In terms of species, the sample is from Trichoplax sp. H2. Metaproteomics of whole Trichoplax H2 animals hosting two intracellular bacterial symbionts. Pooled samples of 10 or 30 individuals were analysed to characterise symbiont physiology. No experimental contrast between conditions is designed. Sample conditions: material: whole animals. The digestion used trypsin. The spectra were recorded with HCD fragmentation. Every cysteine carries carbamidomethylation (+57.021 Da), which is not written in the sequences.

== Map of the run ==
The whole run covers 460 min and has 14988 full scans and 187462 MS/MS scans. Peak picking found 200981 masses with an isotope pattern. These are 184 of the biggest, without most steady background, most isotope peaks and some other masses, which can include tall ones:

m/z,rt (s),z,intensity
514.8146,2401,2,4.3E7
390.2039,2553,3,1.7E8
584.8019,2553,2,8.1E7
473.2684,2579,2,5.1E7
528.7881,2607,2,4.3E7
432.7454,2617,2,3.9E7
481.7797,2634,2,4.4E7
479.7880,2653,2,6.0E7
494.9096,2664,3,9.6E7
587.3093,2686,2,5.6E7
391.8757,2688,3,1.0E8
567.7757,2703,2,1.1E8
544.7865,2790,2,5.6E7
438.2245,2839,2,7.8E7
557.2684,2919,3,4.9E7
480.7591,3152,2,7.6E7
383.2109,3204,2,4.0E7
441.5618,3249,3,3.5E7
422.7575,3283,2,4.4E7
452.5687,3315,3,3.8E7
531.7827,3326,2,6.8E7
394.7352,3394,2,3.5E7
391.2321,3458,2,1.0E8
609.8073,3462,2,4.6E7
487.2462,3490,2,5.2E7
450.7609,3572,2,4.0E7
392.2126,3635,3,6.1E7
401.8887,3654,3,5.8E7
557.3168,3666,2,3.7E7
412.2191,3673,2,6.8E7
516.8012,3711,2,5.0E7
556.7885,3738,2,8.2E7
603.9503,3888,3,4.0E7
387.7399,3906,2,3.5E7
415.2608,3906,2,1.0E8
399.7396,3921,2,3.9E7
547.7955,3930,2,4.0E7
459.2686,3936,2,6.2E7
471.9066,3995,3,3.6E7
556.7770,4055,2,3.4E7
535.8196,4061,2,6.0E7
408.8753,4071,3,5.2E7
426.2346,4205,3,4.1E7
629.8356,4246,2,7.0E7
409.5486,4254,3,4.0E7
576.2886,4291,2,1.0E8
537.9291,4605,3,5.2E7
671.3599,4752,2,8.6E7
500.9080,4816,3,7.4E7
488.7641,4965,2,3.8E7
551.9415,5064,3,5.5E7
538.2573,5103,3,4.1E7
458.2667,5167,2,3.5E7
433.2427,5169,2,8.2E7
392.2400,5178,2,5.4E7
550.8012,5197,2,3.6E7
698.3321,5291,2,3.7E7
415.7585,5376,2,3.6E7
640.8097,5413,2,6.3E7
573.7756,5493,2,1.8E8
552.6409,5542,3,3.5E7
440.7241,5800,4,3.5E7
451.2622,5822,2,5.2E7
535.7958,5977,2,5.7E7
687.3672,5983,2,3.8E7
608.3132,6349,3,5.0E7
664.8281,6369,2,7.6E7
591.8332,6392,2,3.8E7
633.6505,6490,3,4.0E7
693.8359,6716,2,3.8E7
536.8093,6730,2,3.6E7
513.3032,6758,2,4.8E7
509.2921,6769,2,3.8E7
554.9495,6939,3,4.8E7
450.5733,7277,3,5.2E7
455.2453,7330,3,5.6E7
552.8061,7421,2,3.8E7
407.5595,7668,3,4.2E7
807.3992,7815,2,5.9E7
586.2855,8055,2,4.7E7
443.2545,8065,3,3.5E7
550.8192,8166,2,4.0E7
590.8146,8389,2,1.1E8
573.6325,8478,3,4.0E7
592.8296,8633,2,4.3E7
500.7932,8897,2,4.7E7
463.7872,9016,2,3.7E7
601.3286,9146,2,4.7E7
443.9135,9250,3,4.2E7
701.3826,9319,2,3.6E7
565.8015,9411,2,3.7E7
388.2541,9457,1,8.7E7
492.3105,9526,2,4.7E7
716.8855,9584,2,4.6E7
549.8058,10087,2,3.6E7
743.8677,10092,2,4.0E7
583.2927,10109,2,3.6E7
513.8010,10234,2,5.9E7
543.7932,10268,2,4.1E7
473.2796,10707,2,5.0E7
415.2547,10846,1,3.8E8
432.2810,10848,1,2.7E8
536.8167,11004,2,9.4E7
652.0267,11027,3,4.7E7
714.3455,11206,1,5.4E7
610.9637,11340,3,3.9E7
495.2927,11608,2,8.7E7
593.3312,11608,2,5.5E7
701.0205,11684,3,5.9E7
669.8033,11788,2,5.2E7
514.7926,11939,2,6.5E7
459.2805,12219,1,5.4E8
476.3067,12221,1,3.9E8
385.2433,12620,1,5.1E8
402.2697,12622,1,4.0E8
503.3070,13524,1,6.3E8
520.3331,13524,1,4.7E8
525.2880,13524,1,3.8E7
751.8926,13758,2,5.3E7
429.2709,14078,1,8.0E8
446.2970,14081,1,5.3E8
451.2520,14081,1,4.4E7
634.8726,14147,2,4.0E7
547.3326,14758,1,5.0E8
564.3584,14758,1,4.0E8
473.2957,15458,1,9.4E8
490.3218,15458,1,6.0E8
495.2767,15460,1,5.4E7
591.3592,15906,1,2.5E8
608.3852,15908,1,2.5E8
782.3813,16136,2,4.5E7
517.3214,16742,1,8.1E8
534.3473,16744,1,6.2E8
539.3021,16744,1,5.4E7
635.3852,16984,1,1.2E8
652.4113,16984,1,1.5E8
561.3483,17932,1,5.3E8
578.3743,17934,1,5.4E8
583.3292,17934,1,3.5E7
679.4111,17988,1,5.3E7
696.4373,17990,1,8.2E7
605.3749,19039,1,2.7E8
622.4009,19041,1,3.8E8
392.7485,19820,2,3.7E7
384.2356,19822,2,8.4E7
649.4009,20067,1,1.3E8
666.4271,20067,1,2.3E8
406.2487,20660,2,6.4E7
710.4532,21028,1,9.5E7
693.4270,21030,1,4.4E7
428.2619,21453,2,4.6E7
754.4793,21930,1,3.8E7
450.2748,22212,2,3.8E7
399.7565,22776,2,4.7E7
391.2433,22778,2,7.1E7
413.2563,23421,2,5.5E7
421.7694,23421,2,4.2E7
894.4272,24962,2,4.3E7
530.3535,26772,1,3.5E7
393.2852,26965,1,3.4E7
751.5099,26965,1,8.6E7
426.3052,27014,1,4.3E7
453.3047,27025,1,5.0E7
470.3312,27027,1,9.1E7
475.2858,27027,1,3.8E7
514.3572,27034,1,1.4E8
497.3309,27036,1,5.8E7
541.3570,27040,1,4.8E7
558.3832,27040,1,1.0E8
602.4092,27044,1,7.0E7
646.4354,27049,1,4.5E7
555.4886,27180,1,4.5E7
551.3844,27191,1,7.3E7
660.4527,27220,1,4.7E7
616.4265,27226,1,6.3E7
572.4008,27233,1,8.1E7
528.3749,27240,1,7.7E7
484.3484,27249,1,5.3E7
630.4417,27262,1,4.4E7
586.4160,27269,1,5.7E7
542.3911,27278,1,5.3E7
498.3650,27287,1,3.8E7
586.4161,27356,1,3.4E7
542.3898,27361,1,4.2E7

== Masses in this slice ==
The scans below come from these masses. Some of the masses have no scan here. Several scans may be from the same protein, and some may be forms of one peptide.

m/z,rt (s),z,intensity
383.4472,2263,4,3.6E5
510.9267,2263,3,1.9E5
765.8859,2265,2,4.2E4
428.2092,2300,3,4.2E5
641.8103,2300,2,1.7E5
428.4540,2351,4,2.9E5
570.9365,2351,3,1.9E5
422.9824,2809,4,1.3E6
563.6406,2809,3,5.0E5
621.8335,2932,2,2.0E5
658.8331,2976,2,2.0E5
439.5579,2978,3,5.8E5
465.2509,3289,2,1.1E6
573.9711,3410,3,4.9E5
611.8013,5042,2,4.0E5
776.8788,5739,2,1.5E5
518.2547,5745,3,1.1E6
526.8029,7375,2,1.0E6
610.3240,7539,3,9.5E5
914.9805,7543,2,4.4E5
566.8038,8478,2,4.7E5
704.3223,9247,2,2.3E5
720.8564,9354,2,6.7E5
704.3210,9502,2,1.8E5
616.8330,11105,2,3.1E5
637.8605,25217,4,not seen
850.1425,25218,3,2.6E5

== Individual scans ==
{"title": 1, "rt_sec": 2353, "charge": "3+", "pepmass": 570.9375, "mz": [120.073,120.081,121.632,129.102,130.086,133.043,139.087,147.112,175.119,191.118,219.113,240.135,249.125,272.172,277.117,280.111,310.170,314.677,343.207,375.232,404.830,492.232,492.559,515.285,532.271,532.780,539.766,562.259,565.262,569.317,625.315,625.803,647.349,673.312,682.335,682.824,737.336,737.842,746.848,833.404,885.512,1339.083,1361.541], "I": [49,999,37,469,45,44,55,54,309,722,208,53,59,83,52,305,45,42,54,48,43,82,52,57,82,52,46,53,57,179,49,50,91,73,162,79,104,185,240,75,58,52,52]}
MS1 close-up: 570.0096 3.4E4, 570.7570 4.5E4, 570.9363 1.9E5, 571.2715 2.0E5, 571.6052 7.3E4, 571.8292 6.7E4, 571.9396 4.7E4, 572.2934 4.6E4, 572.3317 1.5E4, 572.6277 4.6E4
Top candidate: AFENADHNKDGHLSR
Confidence in the match: 0.99
From: EF-hand domain-containing protein (TRIADDRAFT_54259, B3RRJ3, Trichoplax adhaerens)
Fragment ions: imm(F) at 120.081 | y1 at 175.119 | a2 at 191.118 | b2 at 219.113 | internal FE-CO at 249.125 | internal FE at 277.117 | y3 at 375.232 | y9²⁺ at 532.271 | parent-NH3³⁺ at 565.262 | y5 at 569.317 | y11²⁺ at 625.315 | y12-H2O²⁺ at 673.312 | y12²⁺ at 682.335 | y13-H2O²⁺ at 737.842 | y13²⁺ at 746.848

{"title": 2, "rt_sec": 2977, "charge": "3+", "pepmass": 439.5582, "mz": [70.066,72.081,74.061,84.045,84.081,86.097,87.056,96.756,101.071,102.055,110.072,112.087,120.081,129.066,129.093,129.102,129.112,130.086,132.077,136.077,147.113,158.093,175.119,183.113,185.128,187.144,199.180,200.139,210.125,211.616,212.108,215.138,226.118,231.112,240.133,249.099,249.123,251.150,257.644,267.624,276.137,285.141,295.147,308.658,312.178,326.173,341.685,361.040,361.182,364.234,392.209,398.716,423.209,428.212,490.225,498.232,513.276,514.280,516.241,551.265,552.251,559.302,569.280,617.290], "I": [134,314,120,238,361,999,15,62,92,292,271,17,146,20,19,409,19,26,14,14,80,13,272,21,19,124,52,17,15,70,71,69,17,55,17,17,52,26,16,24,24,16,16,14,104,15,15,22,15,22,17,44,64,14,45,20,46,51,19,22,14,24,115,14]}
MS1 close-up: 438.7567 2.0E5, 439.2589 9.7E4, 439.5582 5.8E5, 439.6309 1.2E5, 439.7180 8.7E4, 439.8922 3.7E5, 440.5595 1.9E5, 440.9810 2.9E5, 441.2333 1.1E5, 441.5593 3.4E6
Top candidate: EFKETLEQHR
Confidence in the match: 0.85
From: EF-hand domain-containing protein (TRIADDRAFT_54259, B3RRJ3, Trichoplax adhaerens)
Fragment ions: imm(T) at 74.061 | imm(E-H2O) at 84.045 | imm(K-NH3) at 84.081 | imm(L/I) at 86.097 | imm(Q) at 101.071 | a1 at 102.055 | imm(H) at 110.072 | imm(R-NH3) at 112.087 | imm(F) at 120.081 | imm(R) at 129.112 | y1-NH3 at 158.093 | y1 at 175.119 | internal TL-CO at 187.144 | y3-NH3²⁺ at 212.108 | internal TL at 215.138 | a2 at 249.123 | y4-H2O²⁺ at 276.137 | y4²⁺ at 285.141 | y2-NH3 at 295.147 | y2 at 312.178 | y5²⁺ at 341.685 | y6²⁺ at 392.209 | y3-NH3 at 423.209 | b4-H2O at 516.241 | y4-H2O at 551.265 | y4-NH3 at 552.251 | y4 at 569.280 | b5-H2O at 617.290

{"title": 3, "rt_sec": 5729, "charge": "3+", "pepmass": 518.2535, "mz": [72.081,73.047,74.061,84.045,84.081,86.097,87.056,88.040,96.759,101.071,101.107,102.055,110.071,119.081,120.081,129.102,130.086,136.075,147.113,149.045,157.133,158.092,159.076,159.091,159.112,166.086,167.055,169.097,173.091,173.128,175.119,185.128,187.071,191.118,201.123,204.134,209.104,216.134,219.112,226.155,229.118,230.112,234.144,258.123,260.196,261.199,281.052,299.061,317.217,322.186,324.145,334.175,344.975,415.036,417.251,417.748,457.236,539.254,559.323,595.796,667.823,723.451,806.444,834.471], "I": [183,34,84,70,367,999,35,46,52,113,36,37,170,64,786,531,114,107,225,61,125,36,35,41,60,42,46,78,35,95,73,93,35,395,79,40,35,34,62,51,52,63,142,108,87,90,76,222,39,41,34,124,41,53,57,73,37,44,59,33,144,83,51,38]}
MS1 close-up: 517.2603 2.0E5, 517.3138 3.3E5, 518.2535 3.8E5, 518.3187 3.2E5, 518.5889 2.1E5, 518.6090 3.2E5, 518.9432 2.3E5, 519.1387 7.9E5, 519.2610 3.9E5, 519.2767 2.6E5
Top candidate: AFGSIDEDKDGAISK
Confidence in the match: 0.90
From: EF-hand domain-containing protein (TRIADDRAFT_54259, B3RRJ3, Trichoplax adhaerens)
Fragment ions: y1²⁺ at 74.061 | imm(E-H2O) at 84.045 | imm(K-NH3) at 84.081 | imm(L/I) at 86.097 | imm(D) at 88.040 | imm(K) at 101.107 | imm(E) at 102.055 | imm(F) at 120.081 | y1-H2O at 129.102 | y1-NH3 at 130.086 | y1 at 147.113 | internal AI-CO at 157.133 | internal AI at 185.128 | a2 at 191.118 | y4-NH3²⁺ at 201.123 | y2-H2O at 216.134 | b2 at 219.112 | internal ID at 229.118 | y2 at 234.144 | b3-H2O at 258.123 | y10²⁺ at 539.254 | y11²⁺ at 595.796 | y13²⁺ at 667.823

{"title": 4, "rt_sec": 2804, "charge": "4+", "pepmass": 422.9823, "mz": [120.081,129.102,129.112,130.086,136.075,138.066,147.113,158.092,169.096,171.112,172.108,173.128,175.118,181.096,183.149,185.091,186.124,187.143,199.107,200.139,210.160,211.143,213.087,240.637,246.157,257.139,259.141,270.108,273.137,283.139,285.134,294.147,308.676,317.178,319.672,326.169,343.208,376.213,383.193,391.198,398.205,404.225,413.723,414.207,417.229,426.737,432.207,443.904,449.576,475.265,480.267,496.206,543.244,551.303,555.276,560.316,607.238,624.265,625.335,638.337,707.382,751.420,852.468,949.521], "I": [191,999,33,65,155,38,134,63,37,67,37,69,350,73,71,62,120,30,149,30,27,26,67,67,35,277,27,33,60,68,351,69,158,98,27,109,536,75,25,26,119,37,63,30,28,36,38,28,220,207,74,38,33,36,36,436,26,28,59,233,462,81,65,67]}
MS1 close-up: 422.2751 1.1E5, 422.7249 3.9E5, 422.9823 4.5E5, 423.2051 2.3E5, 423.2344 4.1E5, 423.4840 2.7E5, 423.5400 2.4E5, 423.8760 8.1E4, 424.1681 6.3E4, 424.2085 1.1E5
Top candidate: KVDPN[Deamidated]GKPTISAHPAR
Confidence in the match: 0.98
From: Nucleolar protein 10 (TRIADDRAFT_35903, B3RW33, Trichoplax adhaerens)
Fragment ions: imm(R) at 129.112 | y1-NH3 at 158.092 | y3²⁺ at 172.108 | y1 at 175.118 | b2-H2O at 210.160 | b2-NH3 at 211.143 | y4²⁺ at 240.637 | y2 at 246.157 | internal PN[Deamidated]G at 270.108 | y9³⁺ at 317.178 | y6²⁺ at 319.672 | b3-NH3 at 326.169 | y3 at 343.208 | y7²⁺ at 376.213 | internal PN[Deamidated]GK at 398.205 | y12³⁺ at 417.229 | y8²⁺ at 426.737 | b13³⁺ at 449.576 | y9²⁺ at 475.265 | y4 at 480.267 | y5 at 551.303 | b5 at 555.276 | y12²⁺ at 625.335 | y6 at 638.337 | y7 at 751.420 | y8 at 852.468 | y9 at 949.521

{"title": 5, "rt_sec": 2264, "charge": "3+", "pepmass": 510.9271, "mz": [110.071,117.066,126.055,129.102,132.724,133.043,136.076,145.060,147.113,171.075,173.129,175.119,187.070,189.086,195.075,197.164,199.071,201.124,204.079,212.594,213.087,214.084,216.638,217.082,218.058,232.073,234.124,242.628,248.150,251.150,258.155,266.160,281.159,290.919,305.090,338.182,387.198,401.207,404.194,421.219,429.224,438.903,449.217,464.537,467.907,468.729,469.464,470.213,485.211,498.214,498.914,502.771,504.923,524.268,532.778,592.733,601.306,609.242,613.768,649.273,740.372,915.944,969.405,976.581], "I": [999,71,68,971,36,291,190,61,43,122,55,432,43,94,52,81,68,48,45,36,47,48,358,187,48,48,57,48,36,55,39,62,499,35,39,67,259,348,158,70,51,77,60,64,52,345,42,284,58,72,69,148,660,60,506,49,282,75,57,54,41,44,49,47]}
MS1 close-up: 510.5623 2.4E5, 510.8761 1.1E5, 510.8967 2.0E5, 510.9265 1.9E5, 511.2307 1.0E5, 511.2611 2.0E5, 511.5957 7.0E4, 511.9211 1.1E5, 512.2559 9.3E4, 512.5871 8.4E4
Top candidate: ESIHKYPDETRR
Confidence in the match: 0.99
From: RRM domain-containing protein (TRIADDRAFT_56724, B3RWE9, Trichoplax adhaerens)
Fragment ions: imm(H) at 110.071 | imm(Y) at 136.076 | internal SI-CO at 173.129 | y1 at 175.119 | a2 at 189.086 | b2-H2O at 199.071 | internal SI at 201.124 | internal PD at 213.087 | y3²⁺ at 216.638 | b2 at 217.082 | internal IH at 251.150 | internal TR at 258.155 | internal HK at 266.160 | y4²⁺ at 281.159 | internal SIH at 338.182 | y6²⁺ at 387.198 | y9³⁺ at 401.207 | internal HKY at 429.224 | y10³⁺ at 438.903 | b4-H2O at 449.217 | y7²⁺ at 468.729 | parent-H2O³⁺ at 504.923 | y8-NH3²⁺ at 524.268 | y8²⁺ at 532.778 | y9²⁺ at 601.306 | b6-H2O at 740.372

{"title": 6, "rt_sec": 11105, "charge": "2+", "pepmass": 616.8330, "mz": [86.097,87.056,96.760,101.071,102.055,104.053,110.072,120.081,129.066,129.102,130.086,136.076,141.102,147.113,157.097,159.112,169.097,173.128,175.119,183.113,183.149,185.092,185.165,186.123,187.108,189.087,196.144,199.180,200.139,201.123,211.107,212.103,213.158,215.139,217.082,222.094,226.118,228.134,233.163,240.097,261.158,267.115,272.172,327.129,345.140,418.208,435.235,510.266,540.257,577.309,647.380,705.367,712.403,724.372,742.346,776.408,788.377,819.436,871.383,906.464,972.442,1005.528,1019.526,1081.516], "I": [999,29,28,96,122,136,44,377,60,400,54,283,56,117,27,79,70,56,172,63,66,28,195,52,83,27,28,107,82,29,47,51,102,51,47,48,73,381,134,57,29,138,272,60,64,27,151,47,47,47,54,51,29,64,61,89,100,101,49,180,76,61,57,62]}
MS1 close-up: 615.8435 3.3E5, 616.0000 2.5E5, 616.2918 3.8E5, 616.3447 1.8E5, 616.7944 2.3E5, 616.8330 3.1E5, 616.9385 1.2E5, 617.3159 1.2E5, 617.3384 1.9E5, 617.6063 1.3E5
Top candidate: LNVSGDLVPYR
Confidence in the match: 0.99
From: EF-hand domain-containing protein (TRIADDRAFT_54259, B3RRJ3, Trichoplax adhaerens)
Fragment ions: imm(L/I) at 86.097 | imm(N) at 87.056 | imm(Y) at 136.076 | y1 at 175.119 | a2 at 200.139 | b2-NH3 at 211.107 | b2 at 228.134 | y3-NH3 at 418.208 | y3 at 435.235 | y5 at 647.380 | y7 at 819.436 | y8 at 906.464 | y9 at 1005.528

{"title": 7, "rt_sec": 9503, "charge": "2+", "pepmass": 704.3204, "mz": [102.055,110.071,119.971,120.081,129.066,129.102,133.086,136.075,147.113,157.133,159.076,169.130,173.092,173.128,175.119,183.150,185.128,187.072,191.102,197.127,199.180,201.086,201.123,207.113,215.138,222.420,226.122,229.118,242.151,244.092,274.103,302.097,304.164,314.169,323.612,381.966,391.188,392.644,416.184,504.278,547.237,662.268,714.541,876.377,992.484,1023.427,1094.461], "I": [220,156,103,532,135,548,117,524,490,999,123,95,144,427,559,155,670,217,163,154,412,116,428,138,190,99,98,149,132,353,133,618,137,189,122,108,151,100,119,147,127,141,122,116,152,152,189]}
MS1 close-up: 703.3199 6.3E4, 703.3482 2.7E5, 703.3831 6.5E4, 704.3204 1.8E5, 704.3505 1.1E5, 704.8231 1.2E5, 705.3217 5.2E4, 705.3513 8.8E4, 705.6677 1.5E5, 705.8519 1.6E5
Top candidate: ALEAFDVDENER
Confidence in the match: 0.99
From: EF-hand domain-containing protein (TRIADDRAFT_54259, B3RRJ3, Trichoplax adhaerens)
Fragment ions: imm(E) at 102.055 | imm(F) at 120.081 | a2 at 157.133 | y1 at 175.119 | b2 at 185.128 | y2 at 304.164 | b3 at 314.169 | y4 at 547.237 | y5 at 662.268 | y7 at 876.377 | y8 at 1023.427 | y9 at 1094.461

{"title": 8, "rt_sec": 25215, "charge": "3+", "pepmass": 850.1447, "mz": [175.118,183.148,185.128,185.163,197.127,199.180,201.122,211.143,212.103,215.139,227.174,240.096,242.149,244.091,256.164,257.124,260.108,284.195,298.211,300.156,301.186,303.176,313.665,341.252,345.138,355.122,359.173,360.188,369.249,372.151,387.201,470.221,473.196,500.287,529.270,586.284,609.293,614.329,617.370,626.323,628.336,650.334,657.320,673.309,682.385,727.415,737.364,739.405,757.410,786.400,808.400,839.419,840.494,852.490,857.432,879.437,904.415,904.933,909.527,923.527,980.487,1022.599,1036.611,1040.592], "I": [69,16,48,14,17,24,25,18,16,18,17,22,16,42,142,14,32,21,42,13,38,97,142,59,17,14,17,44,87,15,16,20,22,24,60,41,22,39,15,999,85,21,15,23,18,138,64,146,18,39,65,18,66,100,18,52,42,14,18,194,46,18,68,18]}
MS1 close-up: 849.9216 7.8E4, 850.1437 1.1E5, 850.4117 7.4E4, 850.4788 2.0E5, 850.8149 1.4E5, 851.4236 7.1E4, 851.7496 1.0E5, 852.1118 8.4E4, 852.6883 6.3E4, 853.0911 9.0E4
Top candidate: AALIMQVLSLTDQQIALLPPEQR
Confidence in the match: 0.99
From: RRM domain-containing protein (TRIADDRAFT_56724, B3RWE9, Trichoplax adhaerens)
Fragment ions: y1 at 175.118 | internal LP-CO at 183.148 | internal AL at 185.128 | internal LT-H2O at 197.127 | internal LI-CO at 199.180 | internal LS at 201.122 | internal LP at 211.143 | internal LT at 215.139 | internal LI at 227.174 | internal QI at 242.149 | internal DQ at 244.091 | b3 at 256.164 | internal QQ at 257.124 | internal MQ at 260.108 | internal ALI at 298.211 | y2 at 303.176 | y5²⁺ at 313.665 | a4 at 341.252 | internal TDQ at 345.138 | internal MQV at 359.173 | b4 at 369.249 | internal DQQ at 372.151 | internal TDQQ at 473.196 | b5 at 500.287 | y4 at 529.270 | y5-NH3 at 609.293 | y5 at 626.323 | b7 at 727.415 | y6 at 739.405 | b8 at 840.494 | y7 at 852.490 | b9-H2O at 909.527 | y8 at 923.527 | b10-H2O at 1022.599 | y9 at 1036.611

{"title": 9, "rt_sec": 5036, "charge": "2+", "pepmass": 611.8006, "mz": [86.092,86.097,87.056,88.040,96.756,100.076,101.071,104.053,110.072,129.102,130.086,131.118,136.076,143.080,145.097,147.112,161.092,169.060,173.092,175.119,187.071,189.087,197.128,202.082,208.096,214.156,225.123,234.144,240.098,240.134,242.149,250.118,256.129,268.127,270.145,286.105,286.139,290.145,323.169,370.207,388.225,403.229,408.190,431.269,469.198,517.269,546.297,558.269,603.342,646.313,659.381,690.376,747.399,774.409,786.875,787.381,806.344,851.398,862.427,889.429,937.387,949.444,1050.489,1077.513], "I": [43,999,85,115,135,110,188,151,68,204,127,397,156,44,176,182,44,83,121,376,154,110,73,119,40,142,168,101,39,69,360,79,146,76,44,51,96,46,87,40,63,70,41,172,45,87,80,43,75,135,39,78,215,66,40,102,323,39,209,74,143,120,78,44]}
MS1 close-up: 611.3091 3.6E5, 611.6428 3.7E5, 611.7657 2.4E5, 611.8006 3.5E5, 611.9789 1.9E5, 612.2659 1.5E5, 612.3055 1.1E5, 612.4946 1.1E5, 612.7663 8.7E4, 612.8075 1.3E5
Top candidate: ATTSDGSSILDR
Confidence in the match: 0.99
From: COP9 signalosome complex subunit 4 (TRIADDRAFT_20213, B3RJ44, Trichoplax adhaerens)
Fragment ions: imm(L/I) at 86.097 | imm(D) at 88.040 | a2 at 145.097 | b2 at 173.092 | y1 at 175.119 | b3-H2O at 256.129 | y2 at 290.145 | y3 at 403.229 | y5 at 603.342 | y6 at 690.376 | y7 at 747.399 | y8 at 862.427

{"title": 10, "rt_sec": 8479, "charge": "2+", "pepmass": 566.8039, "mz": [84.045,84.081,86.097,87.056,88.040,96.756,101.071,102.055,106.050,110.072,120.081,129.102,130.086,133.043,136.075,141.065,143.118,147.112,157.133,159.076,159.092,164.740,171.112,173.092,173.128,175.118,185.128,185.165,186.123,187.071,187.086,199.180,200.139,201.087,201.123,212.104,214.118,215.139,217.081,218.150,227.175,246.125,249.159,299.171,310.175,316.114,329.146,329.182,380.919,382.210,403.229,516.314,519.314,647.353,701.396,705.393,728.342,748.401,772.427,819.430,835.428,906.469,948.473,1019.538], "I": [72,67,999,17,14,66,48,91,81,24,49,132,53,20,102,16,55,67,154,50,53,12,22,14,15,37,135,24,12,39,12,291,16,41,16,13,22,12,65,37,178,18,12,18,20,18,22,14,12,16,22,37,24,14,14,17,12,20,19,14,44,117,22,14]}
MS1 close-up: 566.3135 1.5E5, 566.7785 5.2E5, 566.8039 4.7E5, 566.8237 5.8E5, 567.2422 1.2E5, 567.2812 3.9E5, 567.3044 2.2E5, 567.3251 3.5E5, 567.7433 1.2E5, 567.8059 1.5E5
Top candidate: IAENWSTLAK
Confidence in the match: 0.99
From: EF-hand domain-containing protein (TRIADDRAFT_54259, B3RRJ3, Trichoplax adhaerens)
Fragment ions: imm(E-H2O) at 84.045 | imm(K-NH3) at 84.081 | imm(L/I) at 86.097 | imm(N) at 87.056 | imm(E) at 102.055 | y1-H2O at 129.102 | y1-NH3 at 130.086 | y1 at 147.112 | a2 at 157.133 | imm(W) at 159.092 | internal AE-CO at 173.092 | b2 at 185.128 | y2-H2O at 200.139 | internal AE at 201.087 | y2-NH3 at 201.123 | internal TL at 215.139 | y2 at 218.150 | y5 at 519.314 | y6 at 705.393 | y7 at 819.430 | y8 at 948.473
Likely also present: ILASTMLGQAK, charge 2, m/z 566.82; its peaks: b2 at 227.175 | y4 at 403.229 | y5 at 516.314 | y6 at 647.353 | y7 at 748.401 | y8 at 835.428 | y9 at 906.469

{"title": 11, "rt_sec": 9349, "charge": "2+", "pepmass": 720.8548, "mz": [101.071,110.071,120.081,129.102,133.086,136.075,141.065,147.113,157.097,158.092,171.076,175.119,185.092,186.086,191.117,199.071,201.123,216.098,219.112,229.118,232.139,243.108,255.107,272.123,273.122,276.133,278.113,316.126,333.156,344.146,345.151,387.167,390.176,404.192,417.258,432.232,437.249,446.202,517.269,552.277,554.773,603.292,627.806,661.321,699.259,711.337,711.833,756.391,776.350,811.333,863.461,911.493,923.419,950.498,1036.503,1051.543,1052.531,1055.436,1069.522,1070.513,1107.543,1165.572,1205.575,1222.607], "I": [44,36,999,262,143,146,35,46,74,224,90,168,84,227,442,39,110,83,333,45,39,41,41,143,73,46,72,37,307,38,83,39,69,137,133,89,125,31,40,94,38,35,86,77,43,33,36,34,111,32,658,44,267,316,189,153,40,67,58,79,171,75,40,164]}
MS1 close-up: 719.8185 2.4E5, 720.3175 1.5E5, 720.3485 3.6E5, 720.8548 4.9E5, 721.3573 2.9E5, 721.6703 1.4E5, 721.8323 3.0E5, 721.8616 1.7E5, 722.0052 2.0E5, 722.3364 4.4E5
Top candidate: FAGNTSPTLDYVR
Confidence in the match: 0.90
From: EF-hand domain-containing protein (TRIADDRAFT_54259, B3RRJ3, Trichoplax adhaerens)
Fragment ions: imm(F) at 120.081 | imm(Y) at 136.075 | internal SP-CO at 157.097 | y1-NH3 at 158.092 | y1 at 175.119 | internal SP at 185.092 | a2 at 191.117 | internal LD-CO at 201.123 | internal NT at 216.098 | b2 at 219.112 | internal LD at 229.118 | internal AGN at 243.108 | b3 at 276.133 | b4 at 390.176 | y7²⁺ at 432.232 | y3 at 437.249 | y9-H2O²⁺ at 517.269 | y4 at 552.277 | y11-NH3²⁺ at 603.292 | b8 at 776.350 | y7 at 863.461 | y8 at 950.498 | y9 at 1051.543 | y10 at 1165.572 | y11-NH3 at 1205.575 | y11 at 1222.607

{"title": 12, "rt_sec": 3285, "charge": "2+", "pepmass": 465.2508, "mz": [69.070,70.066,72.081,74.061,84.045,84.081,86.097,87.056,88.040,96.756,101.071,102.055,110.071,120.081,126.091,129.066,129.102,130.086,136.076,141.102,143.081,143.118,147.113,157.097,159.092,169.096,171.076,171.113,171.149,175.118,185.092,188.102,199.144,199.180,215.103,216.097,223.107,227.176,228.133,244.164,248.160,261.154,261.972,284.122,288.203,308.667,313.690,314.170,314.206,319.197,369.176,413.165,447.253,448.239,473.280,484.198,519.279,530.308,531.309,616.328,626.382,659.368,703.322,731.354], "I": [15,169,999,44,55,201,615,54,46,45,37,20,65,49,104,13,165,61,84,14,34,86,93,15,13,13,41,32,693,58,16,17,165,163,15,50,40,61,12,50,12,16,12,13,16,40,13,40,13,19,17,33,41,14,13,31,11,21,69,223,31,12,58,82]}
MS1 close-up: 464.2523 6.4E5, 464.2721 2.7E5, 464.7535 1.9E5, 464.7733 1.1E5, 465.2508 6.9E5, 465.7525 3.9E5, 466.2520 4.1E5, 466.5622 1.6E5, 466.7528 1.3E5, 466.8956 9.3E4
Top candidate: VVDPAEATK
Confidence in the match: 0.99
From: RRM domain-containing protein (TRIADDRAFT_56724, B3RWE9, Trichoplax adhaerens)
Fragment ions: imm(P) at 70.066 | imm(V) at 72.081 | imm(T) at 74.061 | imm(E-H2O) at 84.045 | imm(K-NH3) at 84.081 | imm(D) at 88.040 | imm(E) at 102.055 | y1-H2O at 129.102 | y1-NH3 at 130.086 | internal PA-CO at 141.102 | y1 at 147.113 | internal PA at 169.096 | a2 at 171.149 | b2 at 199.144 | internal VD at 215.103 | y2 at 248.160 | internal DPA at 284.122 | y6²⁺ at 308.667 | b3 at 314.170 | y3 at 319.197 | internal PAEA at 369.176 | internal DPAE at 413.165 | y4 at 448.239 | y5 at 519.279 | y6 at 616.328 | y7 at 731.354

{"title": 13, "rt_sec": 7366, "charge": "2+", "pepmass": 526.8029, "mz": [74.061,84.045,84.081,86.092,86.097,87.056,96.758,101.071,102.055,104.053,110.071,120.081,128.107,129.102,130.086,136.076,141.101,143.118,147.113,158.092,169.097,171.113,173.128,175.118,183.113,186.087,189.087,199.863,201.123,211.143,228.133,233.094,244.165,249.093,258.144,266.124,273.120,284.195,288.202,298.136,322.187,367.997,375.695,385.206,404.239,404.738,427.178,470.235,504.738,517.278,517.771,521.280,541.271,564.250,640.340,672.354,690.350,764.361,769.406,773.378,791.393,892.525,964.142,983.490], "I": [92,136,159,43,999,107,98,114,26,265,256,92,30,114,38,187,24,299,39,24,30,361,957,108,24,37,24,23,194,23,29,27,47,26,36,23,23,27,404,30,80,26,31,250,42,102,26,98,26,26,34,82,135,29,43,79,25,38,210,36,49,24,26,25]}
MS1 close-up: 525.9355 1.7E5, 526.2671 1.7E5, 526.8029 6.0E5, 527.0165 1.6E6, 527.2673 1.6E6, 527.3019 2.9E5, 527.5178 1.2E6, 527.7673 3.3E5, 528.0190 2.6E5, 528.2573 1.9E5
Top candidate: AVLPAEEVPK
Confidence in the match: 0.95
From: EF-hand domain-containing protein (TRIADDRAFT_54259, B3RRJ3, Trichoplax adhaerens)
Fragment ions: imm(E-H2O) at 84.045 | imm(K-NH3) at 84.081 | imm(L/I) at 86.097 | imm(E) at 102.055 | y1-H2O at 129.102 | y1-NH3 at 130.086 | a2 at 143.118 | y1 at 147.113 | b2 at 171.113 | y2 at 244.165 | b3 at 284.195 | internal PAE at 298.136 | y7²⁺ at 385.206 | internal PAEE at 427.178 | y6 at 672.354 | y7 at 769.406
Likely also present: SLAIHPDGVTMASGQVAGHEK, charge 4, m/z 527.02; its peaks: b2 at 201.123 | y4 at 470.235 | y5 at 541.271 | y6 at 640.340 | y10 at 983.490

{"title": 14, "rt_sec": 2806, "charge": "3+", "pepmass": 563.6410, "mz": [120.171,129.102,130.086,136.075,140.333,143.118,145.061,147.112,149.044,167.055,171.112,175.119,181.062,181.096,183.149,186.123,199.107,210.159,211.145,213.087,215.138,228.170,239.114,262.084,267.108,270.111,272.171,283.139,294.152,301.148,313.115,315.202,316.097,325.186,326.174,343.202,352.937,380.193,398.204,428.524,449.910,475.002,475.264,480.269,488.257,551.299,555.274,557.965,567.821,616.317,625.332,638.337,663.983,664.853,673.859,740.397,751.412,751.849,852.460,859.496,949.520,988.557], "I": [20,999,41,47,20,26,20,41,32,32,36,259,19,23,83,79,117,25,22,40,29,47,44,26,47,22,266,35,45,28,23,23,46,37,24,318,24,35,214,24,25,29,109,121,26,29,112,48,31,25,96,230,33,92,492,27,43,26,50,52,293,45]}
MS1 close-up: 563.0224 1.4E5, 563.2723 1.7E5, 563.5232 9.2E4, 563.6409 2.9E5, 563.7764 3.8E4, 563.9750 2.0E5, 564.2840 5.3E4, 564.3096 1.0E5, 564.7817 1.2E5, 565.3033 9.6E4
Same neutral mass as scan 4, at another charge and at about the same time. Shared peaks include scan 4's y4, y5, y6, y7, y8, y9, y9²⁺ and y12²⁺.
Top candidate: KVDPN[Deamidated]GKPTISAHPAR
Confidence in the match: 0.99
From: Nucleolar protein 10 (TRIADDRAFT_35903, B3RW33, Trichoplax adhaerens)
Fragment ions: internal PT-CO at 171.112 | y1 at 175.119 | internal PT-H2O at 181.096 | internal GK at 186.123 | internal PT at 199.107 | b2-H2O at 210.159 | b2-NH3 at 211.145 | internal DP at 213.087 | internal TI at 215.138 | b2 at 228.170 | internal PN[Deamidated]G at 270.111 | internal N[Deamidated]GK at 301.148 | a3 at 315.202 | b3-H2O at 325.186 | b3-NH3 at 326.174 | b3 at 343.202 | internal PN[Deamidated]GK at 398.204 | y9²⁺ at 475.264 | y4 at 480.269 | y5 at 551.299 | b5 at 555.274 | parent-NH3³⁺ at 557.965 | y11²⁺ at 567.821 | y12²⁺ at 625.332 | y6 at 638.337 | b13-H2O²⁺ at 664.853 | b13²⁺ at 673.859 | b7 at 740.397 | y7 at 751.412 | y8 at 852.460 | y9 at 949.520

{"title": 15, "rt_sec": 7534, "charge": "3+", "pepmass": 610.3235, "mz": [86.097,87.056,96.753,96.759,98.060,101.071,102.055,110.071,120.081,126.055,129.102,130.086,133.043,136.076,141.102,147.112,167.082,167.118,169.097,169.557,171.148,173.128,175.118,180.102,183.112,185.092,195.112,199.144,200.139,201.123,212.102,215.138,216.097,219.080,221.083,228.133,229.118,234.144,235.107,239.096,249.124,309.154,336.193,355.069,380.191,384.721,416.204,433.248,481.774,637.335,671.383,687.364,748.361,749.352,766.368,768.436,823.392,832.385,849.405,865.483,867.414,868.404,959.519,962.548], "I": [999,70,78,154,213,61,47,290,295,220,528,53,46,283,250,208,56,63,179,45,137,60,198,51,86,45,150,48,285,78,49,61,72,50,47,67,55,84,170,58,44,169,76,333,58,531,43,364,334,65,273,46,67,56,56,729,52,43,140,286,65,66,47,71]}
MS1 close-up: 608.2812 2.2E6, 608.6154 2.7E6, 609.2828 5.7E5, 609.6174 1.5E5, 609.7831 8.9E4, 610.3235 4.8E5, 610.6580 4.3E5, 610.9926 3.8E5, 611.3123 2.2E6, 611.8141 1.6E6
Top candidate: APPNPSTTTPPPPASQIR
Confidence in the match: 0.90
From: RRM domain-containing protein (TRIADDRAFT_56724, B3RWE9, Trichoplax adhaerens)
Fragment ions: imm(L/I) at 86.097 | imm(N) at 87.056 | imm(Q) at 101.071 | a2 at 141.102 | internal PS-H2O at 167.082 | internal PP-CO at 167.118 | b2 at 169.097 | y1 at 175.118 | internal PS at 185.092 | internal PP at 195.112 | internal PN at 212.102 | internal SQ at 216.097 | internal PPN at 309.154 | y6²⁺ at 336.193 | b4 at 380.191 | y7²⁺ at 384.721 | y8²⁺ at 433.248 | y9²⁺ at 481.774 | y6 at 671.383 | b8-H2O at 748.361 | b8-NH3 at 749.352 | b8 at 766.368 | y7 at 768.436 | b9-H2O at 849.405 | y8 at 865.483 | b9 at 867.414 | y9 at 962.548

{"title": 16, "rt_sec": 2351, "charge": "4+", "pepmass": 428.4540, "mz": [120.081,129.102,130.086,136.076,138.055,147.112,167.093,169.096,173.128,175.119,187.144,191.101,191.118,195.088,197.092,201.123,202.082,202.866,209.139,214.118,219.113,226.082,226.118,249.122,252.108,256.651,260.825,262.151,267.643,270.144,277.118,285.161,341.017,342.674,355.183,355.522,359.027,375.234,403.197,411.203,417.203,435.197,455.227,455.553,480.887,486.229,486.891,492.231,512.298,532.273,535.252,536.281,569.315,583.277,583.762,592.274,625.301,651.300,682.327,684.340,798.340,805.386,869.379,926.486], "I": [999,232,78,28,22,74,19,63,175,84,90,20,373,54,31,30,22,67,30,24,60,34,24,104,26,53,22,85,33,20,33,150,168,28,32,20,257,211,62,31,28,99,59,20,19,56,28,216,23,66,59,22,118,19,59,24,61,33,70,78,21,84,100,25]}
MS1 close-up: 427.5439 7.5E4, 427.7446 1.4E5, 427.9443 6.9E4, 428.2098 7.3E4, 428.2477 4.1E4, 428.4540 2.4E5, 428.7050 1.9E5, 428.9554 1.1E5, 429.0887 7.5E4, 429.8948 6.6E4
The same neutral mass as scan 1, at another charge and at about the same time. Shared peaks include scan 1's b2, y1, y3, y5, y9²⁺, y11²⁺ and y12²⁺.
Top candidate: AFENADHNKDGHLSR
Confidence in the match: 0.99
From: EF-hand domain-containing protein (TRIADDRAFT_54259, B3RRJ3, Trichoplax adhaerens)
Fragment ions: imm(F) at 120.081 | internal GH-CO at 167.093 | internal LS-CO at 173.128 | y1 at 175.119 | a2 at 191.118 | internal GH at 195.088 | internal LS at 201.123 | b2 at 219.113 | internal FE-CO at 249.122 | internal HN at 252.108 | y4²⁺ at 256.651 | y2 at 262.151 | internal FE at 277.118 | y5²⁺ at 285.161 | y6²⁺ at 342.674 | y9³⁺ at 355.183 | y3 at 375.234 | y11³⁺ at 417.203 | y12³⁺ at 455.227 | y4 at 512.298 | y9²⁺ at 532.273 | y5 at 569.315 | y11²⁺ at 625.301 | y12²⁺ at 682.327 | y6 at 684.340 | y8 at 926.486

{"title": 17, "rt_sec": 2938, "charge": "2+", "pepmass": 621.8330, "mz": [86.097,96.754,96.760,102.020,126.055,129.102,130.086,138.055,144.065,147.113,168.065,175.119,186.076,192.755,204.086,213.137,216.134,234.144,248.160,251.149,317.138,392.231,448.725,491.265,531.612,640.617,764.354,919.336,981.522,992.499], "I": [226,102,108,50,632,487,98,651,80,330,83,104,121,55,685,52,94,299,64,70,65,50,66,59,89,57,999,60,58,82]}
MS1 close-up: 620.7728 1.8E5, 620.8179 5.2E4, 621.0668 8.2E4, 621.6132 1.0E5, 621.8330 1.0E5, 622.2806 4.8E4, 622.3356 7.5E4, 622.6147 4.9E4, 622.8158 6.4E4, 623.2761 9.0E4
Top candidate: none found

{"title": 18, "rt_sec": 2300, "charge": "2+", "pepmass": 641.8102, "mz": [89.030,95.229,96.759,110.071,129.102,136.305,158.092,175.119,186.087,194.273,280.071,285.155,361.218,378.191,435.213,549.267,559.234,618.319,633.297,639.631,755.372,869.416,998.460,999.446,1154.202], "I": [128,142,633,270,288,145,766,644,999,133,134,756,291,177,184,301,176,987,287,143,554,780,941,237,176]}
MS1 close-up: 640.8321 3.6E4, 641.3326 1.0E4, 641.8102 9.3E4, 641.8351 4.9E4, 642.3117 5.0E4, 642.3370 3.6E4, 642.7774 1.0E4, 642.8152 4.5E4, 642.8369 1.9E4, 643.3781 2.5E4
Top candidate: NAVENHGAESVR
Confidence in the match: 0.99
From: KIF-binding protein (TRIADDRAFT_60261, B3S7R2, Trichoplax adhaerens)
Fragment ions: imm(H) at 110.071 | a2 at 158.092 | y1 at 175.119 | b2 at 186.087 | b3 at 285.155 | y3 at 361.218 | y7²⁺ at 378.191 | y8²⁺ at 435.213 | y10²⁺ at 549.267 | y6 at 618.319 | parent-NH3²⁺ at 633.297 | y7 at 755.372 | y8 at 869.416 | y9 at 998.460

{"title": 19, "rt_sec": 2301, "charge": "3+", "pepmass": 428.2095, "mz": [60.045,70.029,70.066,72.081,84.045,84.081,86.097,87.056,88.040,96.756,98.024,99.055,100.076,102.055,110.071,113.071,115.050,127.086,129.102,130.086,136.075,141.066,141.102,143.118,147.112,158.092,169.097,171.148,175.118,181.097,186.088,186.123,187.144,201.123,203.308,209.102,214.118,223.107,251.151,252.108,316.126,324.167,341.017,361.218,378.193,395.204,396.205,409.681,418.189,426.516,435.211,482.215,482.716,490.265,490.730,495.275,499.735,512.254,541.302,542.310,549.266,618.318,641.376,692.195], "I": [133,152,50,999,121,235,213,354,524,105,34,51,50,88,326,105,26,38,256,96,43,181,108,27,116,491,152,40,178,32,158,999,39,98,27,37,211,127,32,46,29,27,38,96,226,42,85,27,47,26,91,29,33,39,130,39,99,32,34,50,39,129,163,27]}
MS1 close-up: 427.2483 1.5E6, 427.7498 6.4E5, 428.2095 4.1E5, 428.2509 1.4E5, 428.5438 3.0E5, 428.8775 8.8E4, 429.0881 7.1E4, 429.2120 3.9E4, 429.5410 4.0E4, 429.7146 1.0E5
Same neutral mass as scan 18, in a different charge state and at about the same time. Shared peaks include that scan's b2, y1, y3, y6, y7²⁺, y8²⁺ and y10²⁺.
Top candidate: NAVENHGAESVR
Confidence in the match: 0.99
From: KIF-binding protein (TRIADDRAFT_60261, B3S7R2, Trichoplax adhaerens)
Fragment ions: imm(S) at 60.045 | imm(V) at 72.081 | imm(E-H2O) at 84.045 | a1 at 87.056 | imm(E) at 102.055 | imm(H) at 110.071 | a2 at 158.092 | y1 at 175.118 | b2 at 186.088 | y3 at 361.218 | y7²⁺ at 378.193 | y8²⁺ at 435.211 | y4 at 490.265 | y9-H2O²⁺ at 490.730 | y9²⁺ at 499.735 | y10²⁺ at 549.266 | y6 at 618.318

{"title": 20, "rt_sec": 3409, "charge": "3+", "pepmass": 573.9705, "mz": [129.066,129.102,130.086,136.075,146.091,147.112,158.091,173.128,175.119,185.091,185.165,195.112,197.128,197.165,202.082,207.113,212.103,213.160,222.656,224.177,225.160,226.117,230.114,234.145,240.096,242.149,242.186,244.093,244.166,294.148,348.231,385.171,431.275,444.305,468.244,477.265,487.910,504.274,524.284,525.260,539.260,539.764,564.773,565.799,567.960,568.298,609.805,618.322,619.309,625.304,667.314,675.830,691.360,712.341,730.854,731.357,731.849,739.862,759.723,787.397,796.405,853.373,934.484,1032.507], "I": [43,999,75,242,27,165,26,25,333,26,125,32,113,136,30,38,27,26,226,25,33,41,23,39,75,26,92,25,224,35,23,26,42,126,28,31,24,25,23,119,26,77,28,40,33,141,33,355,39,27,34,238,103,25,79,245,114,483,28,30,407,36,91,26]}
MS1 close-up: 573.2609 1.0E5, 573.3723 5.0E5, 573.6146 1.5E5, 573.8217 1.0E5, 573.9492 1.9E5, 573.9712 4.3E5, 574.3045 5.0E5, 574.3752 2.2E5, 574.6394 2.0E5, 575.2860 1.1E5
Top candidate: KLQDSVTQSSSDIRR
Confidence in the match: 0.99
From: EF-hand domain-containing protein (TRIADDRAFT_54259, B3RRJ3, Trichoplax adhaerens)
Fragment ions: y1-NH3 at 158.091 | y1 at 175.119 | internal TQ-H2O at 212.103 | y3²⁺ at 222.656 | b2-H2O at 224.177 | b2-NH3 at 225.160 | internal TQ at 230.114 | internal LQ at 242.149 | b2 at 242.186 | internal QD at 244.093 | y3 at 444.305 | b4-NH3 at 468.244 | y10-H2O²⁺ at 565.799 | parent-NH3³⁺ at 568.298 | y11-NH3²⁺ at 609.805 | y11²⁺ at 618.322 | y12-NH3²⁺ at 667.314 | y12²⁺ at 675.830 | y13-H2O²⁺ at 730.854 | y13-NH3²⁺ at 731.357 | y13²⁺ at 739.862 | y14-H2O²⁺ at 787.397 | y14²⁺ at 796.405 | y9-NH3 at 1032.507

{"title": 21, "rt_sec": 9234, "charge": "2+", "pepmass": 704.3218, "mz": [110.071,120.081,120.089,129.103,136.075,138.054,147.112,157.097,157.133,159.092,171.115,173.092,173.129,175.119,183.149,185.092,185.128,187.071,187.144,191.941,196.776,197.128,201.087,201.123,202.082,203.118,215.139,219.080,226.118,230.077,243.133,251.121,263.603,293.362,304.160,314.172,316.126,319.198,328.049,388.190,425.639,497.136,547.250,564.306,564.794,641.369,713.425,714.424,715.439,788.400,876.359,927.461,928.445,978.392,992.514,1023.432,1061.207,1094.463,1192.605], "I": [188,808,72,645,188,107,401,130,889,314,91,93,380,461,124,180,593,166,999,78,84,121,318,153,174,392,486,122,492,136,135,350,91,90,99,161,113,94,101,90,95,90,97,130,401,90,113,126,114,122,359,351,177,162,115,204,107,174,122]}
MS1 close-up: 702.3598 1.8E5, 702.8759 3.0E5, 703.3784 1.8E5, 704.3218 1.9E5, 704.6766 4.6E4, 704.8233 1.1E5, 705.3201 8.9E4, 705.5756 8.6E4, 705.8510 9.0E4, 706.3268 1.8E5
Same precursor as scan 7, but 4 min earlier. Recurring here: scan 7's b2, b3, y1, y2, y4, y7, y8 and y9.
Top candidate: ALEAFDVDENER
Confidence in the match: 0.99
From: EF-hand domain-containing protein (TRIADDRAFT_54259, B3RRJ3, Trichoplax adhaerens)
Fragment ions: imm(F) at 120.081 | a2 at 157.133 | y1 at 175.119 | b2 at 185.128 | y2 at 304.160 | b3 at 314.172 | y4 at 547.250 | y7 at 876.359 | y8 at 1023.432 | y9 at 1094.463

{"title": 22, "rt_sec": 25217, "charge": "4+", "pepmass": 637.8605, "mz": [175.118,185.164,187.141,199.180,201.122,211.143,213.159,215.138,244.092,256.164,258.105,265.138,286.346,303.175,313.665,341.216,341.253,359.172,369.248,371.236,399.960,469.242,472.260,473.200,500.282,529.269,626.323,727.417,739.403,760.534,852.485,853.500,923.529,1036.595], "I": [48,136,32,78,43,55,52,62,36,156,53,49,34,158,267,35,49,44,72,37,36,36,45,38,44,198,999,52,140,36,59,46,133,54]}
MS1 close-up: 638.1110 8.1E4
The same neutral mass as scan 8, at another charge and at about the same time. The peaks in common include that scan's y2, y4, y5, y5²⁺, y6, y7, y8 and y9.
Top candidate: AALIMQVLSLTDQQIALLPPEQR
Confidence in the match: 0.99
From: RRM domain-containing protein (TRIADDRAFT_56724, B3RWE9, Trichoplax adhaerens)
Fragment ions: y1 at 175.118 | internal VL-CO at 185.164 | internal LT-CO at 187.141 | internal LS at 201.122 | internal LP at 211.143 | internal VL at 213.159 | internal LT at 215.138 | internal DQ at 244.092 | b3 at 256.164 | internal EQ at 258.105 | y4²⁺ at 265.138 | y2 at 303.175 | y5²⁺ at 313.665 | internal QVL at 341.216 | a4 at 341.253 | internal MQV at 359.172 | b4 at 369.248 | b5 at 500.282 | y4 at 529.269 | y5 at 626.323 | b7 at 727.417 | y6 at 739.403 | y7 at 852.485 | y8 at 923.529 | y9 at 1036.595

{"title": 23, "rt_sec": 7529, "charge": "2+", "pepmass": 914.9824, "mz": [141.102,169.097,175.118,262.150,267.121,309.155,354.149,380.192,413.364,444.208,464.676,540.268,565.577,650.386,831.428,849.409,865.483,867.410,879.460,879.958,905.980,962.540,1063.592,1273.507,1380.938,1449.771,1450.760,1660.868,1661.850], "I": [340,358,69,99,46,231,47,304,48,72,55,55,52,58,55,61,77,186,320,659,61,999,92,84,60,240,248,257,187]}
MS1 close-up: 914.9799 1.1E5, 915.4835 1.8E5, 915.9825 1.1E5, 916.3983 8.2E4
Same neutral mass as scan 15, in a different charge state and at about the same time. Shared peaks include that scan's b2, b4, b9, y1, y8 and y9.
Top candidate: APPNPSTTTPPPPASQIR
Confidence in the match: 0.90
From: RRM domain-containing protein (TRIADDRAFT_56724, B3RWE9, Trichoplax adhaerens)
Fragment ions: a2 at 141.102 | b2 at 169.097 | y1 at 175.118 | internal PPN at 309.155 | b4 at 380.192 | b9-H2O at 849.409 | y8 at 865.483 | b9 at 867.410 | y17²⁺ at 879.460 | y17²⁺ iso1 at 879.958 | parent-H2O²⁺ at 905.980 | y9 at 962.540 | y10 at 1063.592 | y14 at 1449.771 | y16 at 1660.868

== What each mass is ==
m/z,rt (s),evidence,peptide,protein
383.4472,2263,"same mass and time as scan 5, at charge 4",ESIHKYPDETRR,RRM domain-containing protein (B3RWE9)
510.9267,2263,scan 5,ESIHKYPDETRR,RRM domain-containing protein (B3RWE9)
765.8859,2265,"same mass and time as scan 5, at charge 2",ESIHKYPDETRR,RRM domain-containing protein (B3RWE9)
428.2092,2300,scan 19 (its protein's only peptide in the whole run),NAVENHGAESVR,KIF-binding protein (B3S7R2) (rests on one peptide)
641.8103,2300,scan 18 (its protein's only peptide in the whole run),NAVENHGAESVR,KIF-binding protein (B3S7R2) (rests on one peptide)
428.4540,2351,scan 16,AFENADHNKDGHLSR,EF-hand domain-containing protein (B3RRJ3)
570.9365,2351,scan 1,AFENADHNKDGHLSR,EF-hand domain-containing protein (B3RRJ3)
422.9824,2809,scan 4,KVDPN[Deamidated]GKPTISAHPAR,Nucleolar protein 10 (B3RW33)
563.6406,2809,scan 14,KVDPN[Deamidated]GKPTISAHPAR,Nucleolar protein 10 (B3RW33)
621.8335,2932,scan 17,unknown,-
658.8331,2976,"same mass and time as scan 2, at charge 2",EFKETLEQHR,EF-hand domain-containing protein (B3RRJ3)
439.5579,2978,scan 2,EFKETLEQHR,EF-hand domain-containing protein (B3RRJ3)
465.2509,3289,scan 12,VVDPAEATK,RRM domain-containing protein (B3RWE9)
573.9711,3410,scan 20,KLQDSVTQSSSDIRR,EF-hand domain-containing protein (B3RRJ3)
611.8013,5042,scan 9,ATTSDGSSILDR,COP9 signalosome complex subunit 4 (B3RJ44)
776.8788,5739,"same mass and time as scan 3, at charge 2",AFGSIDEDKDGAISK,EF-hand domain-containing protein (B3RRJ3)
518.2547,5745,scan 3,AFGSIDEDKDGAISK,EF-hand domain-containing protein (B3RRJ3)
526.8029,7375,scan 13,AVLPAEEVPK,EF-hand domain-containing protein (B3RRJ3)
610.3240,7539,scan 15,APPNPSTTTPPPPASQIR,RRM domain-containing protein (B3RWE9)
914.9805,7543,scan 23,APPNPSTTTPPPPASQIR,RRM domain-containing protein (B3RWE9)
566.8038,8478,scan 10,IAENWSTLAK,EF-hand domain-containing protein (B3RRJ3)
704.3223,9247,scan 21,ALEAFDVDENER,EF-hand domain-containing protein (B3RRJ3)
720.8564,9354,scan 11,FAGNTSPTLDYVR,EF-hand domain-containing protein (B3RRJ3)
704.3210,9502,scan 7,ALEAFDVDENER,EF-hand domain-containing protein (B3RRJ3)
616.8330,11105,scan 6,LNVSGDLVPYR,EF-hand domain-containing protein (B3RRJ3)
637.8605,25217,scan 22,AALIMQVLSLTDQQIALLPPEQR,RRM domain-containing protein (B3RWE9)
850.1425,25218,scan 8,AALIMQVLSLTDQQIALLPPEQR,RRM domain-containing protein (B3RWE9)

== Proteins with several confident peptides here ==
- Scans 1, 2, 3, 6, 7, 10, 11, 13, 16, 20 and 21: 9 peptides of EF-hand domain-containing protein (TRIADDRAFT_54259, B3RRJ3, Trichoplax adhaerens). These scans cover residues 238-250, 537-561, 661-675, 1020-1034, 1124-1135, 1164-1174, 1493-1502 and 1548-1557 of its 1646 residues.
- Scans 5, 8, 12, 15, 22 and 23: 4 peptides of RRM domain-containing protein (TRIADDRAFT_56724, B3RWE9, Trichoplax adhaerens). These scans cover residues 148-159, 180-188, 254-271 and 278-300 of its 316 residues.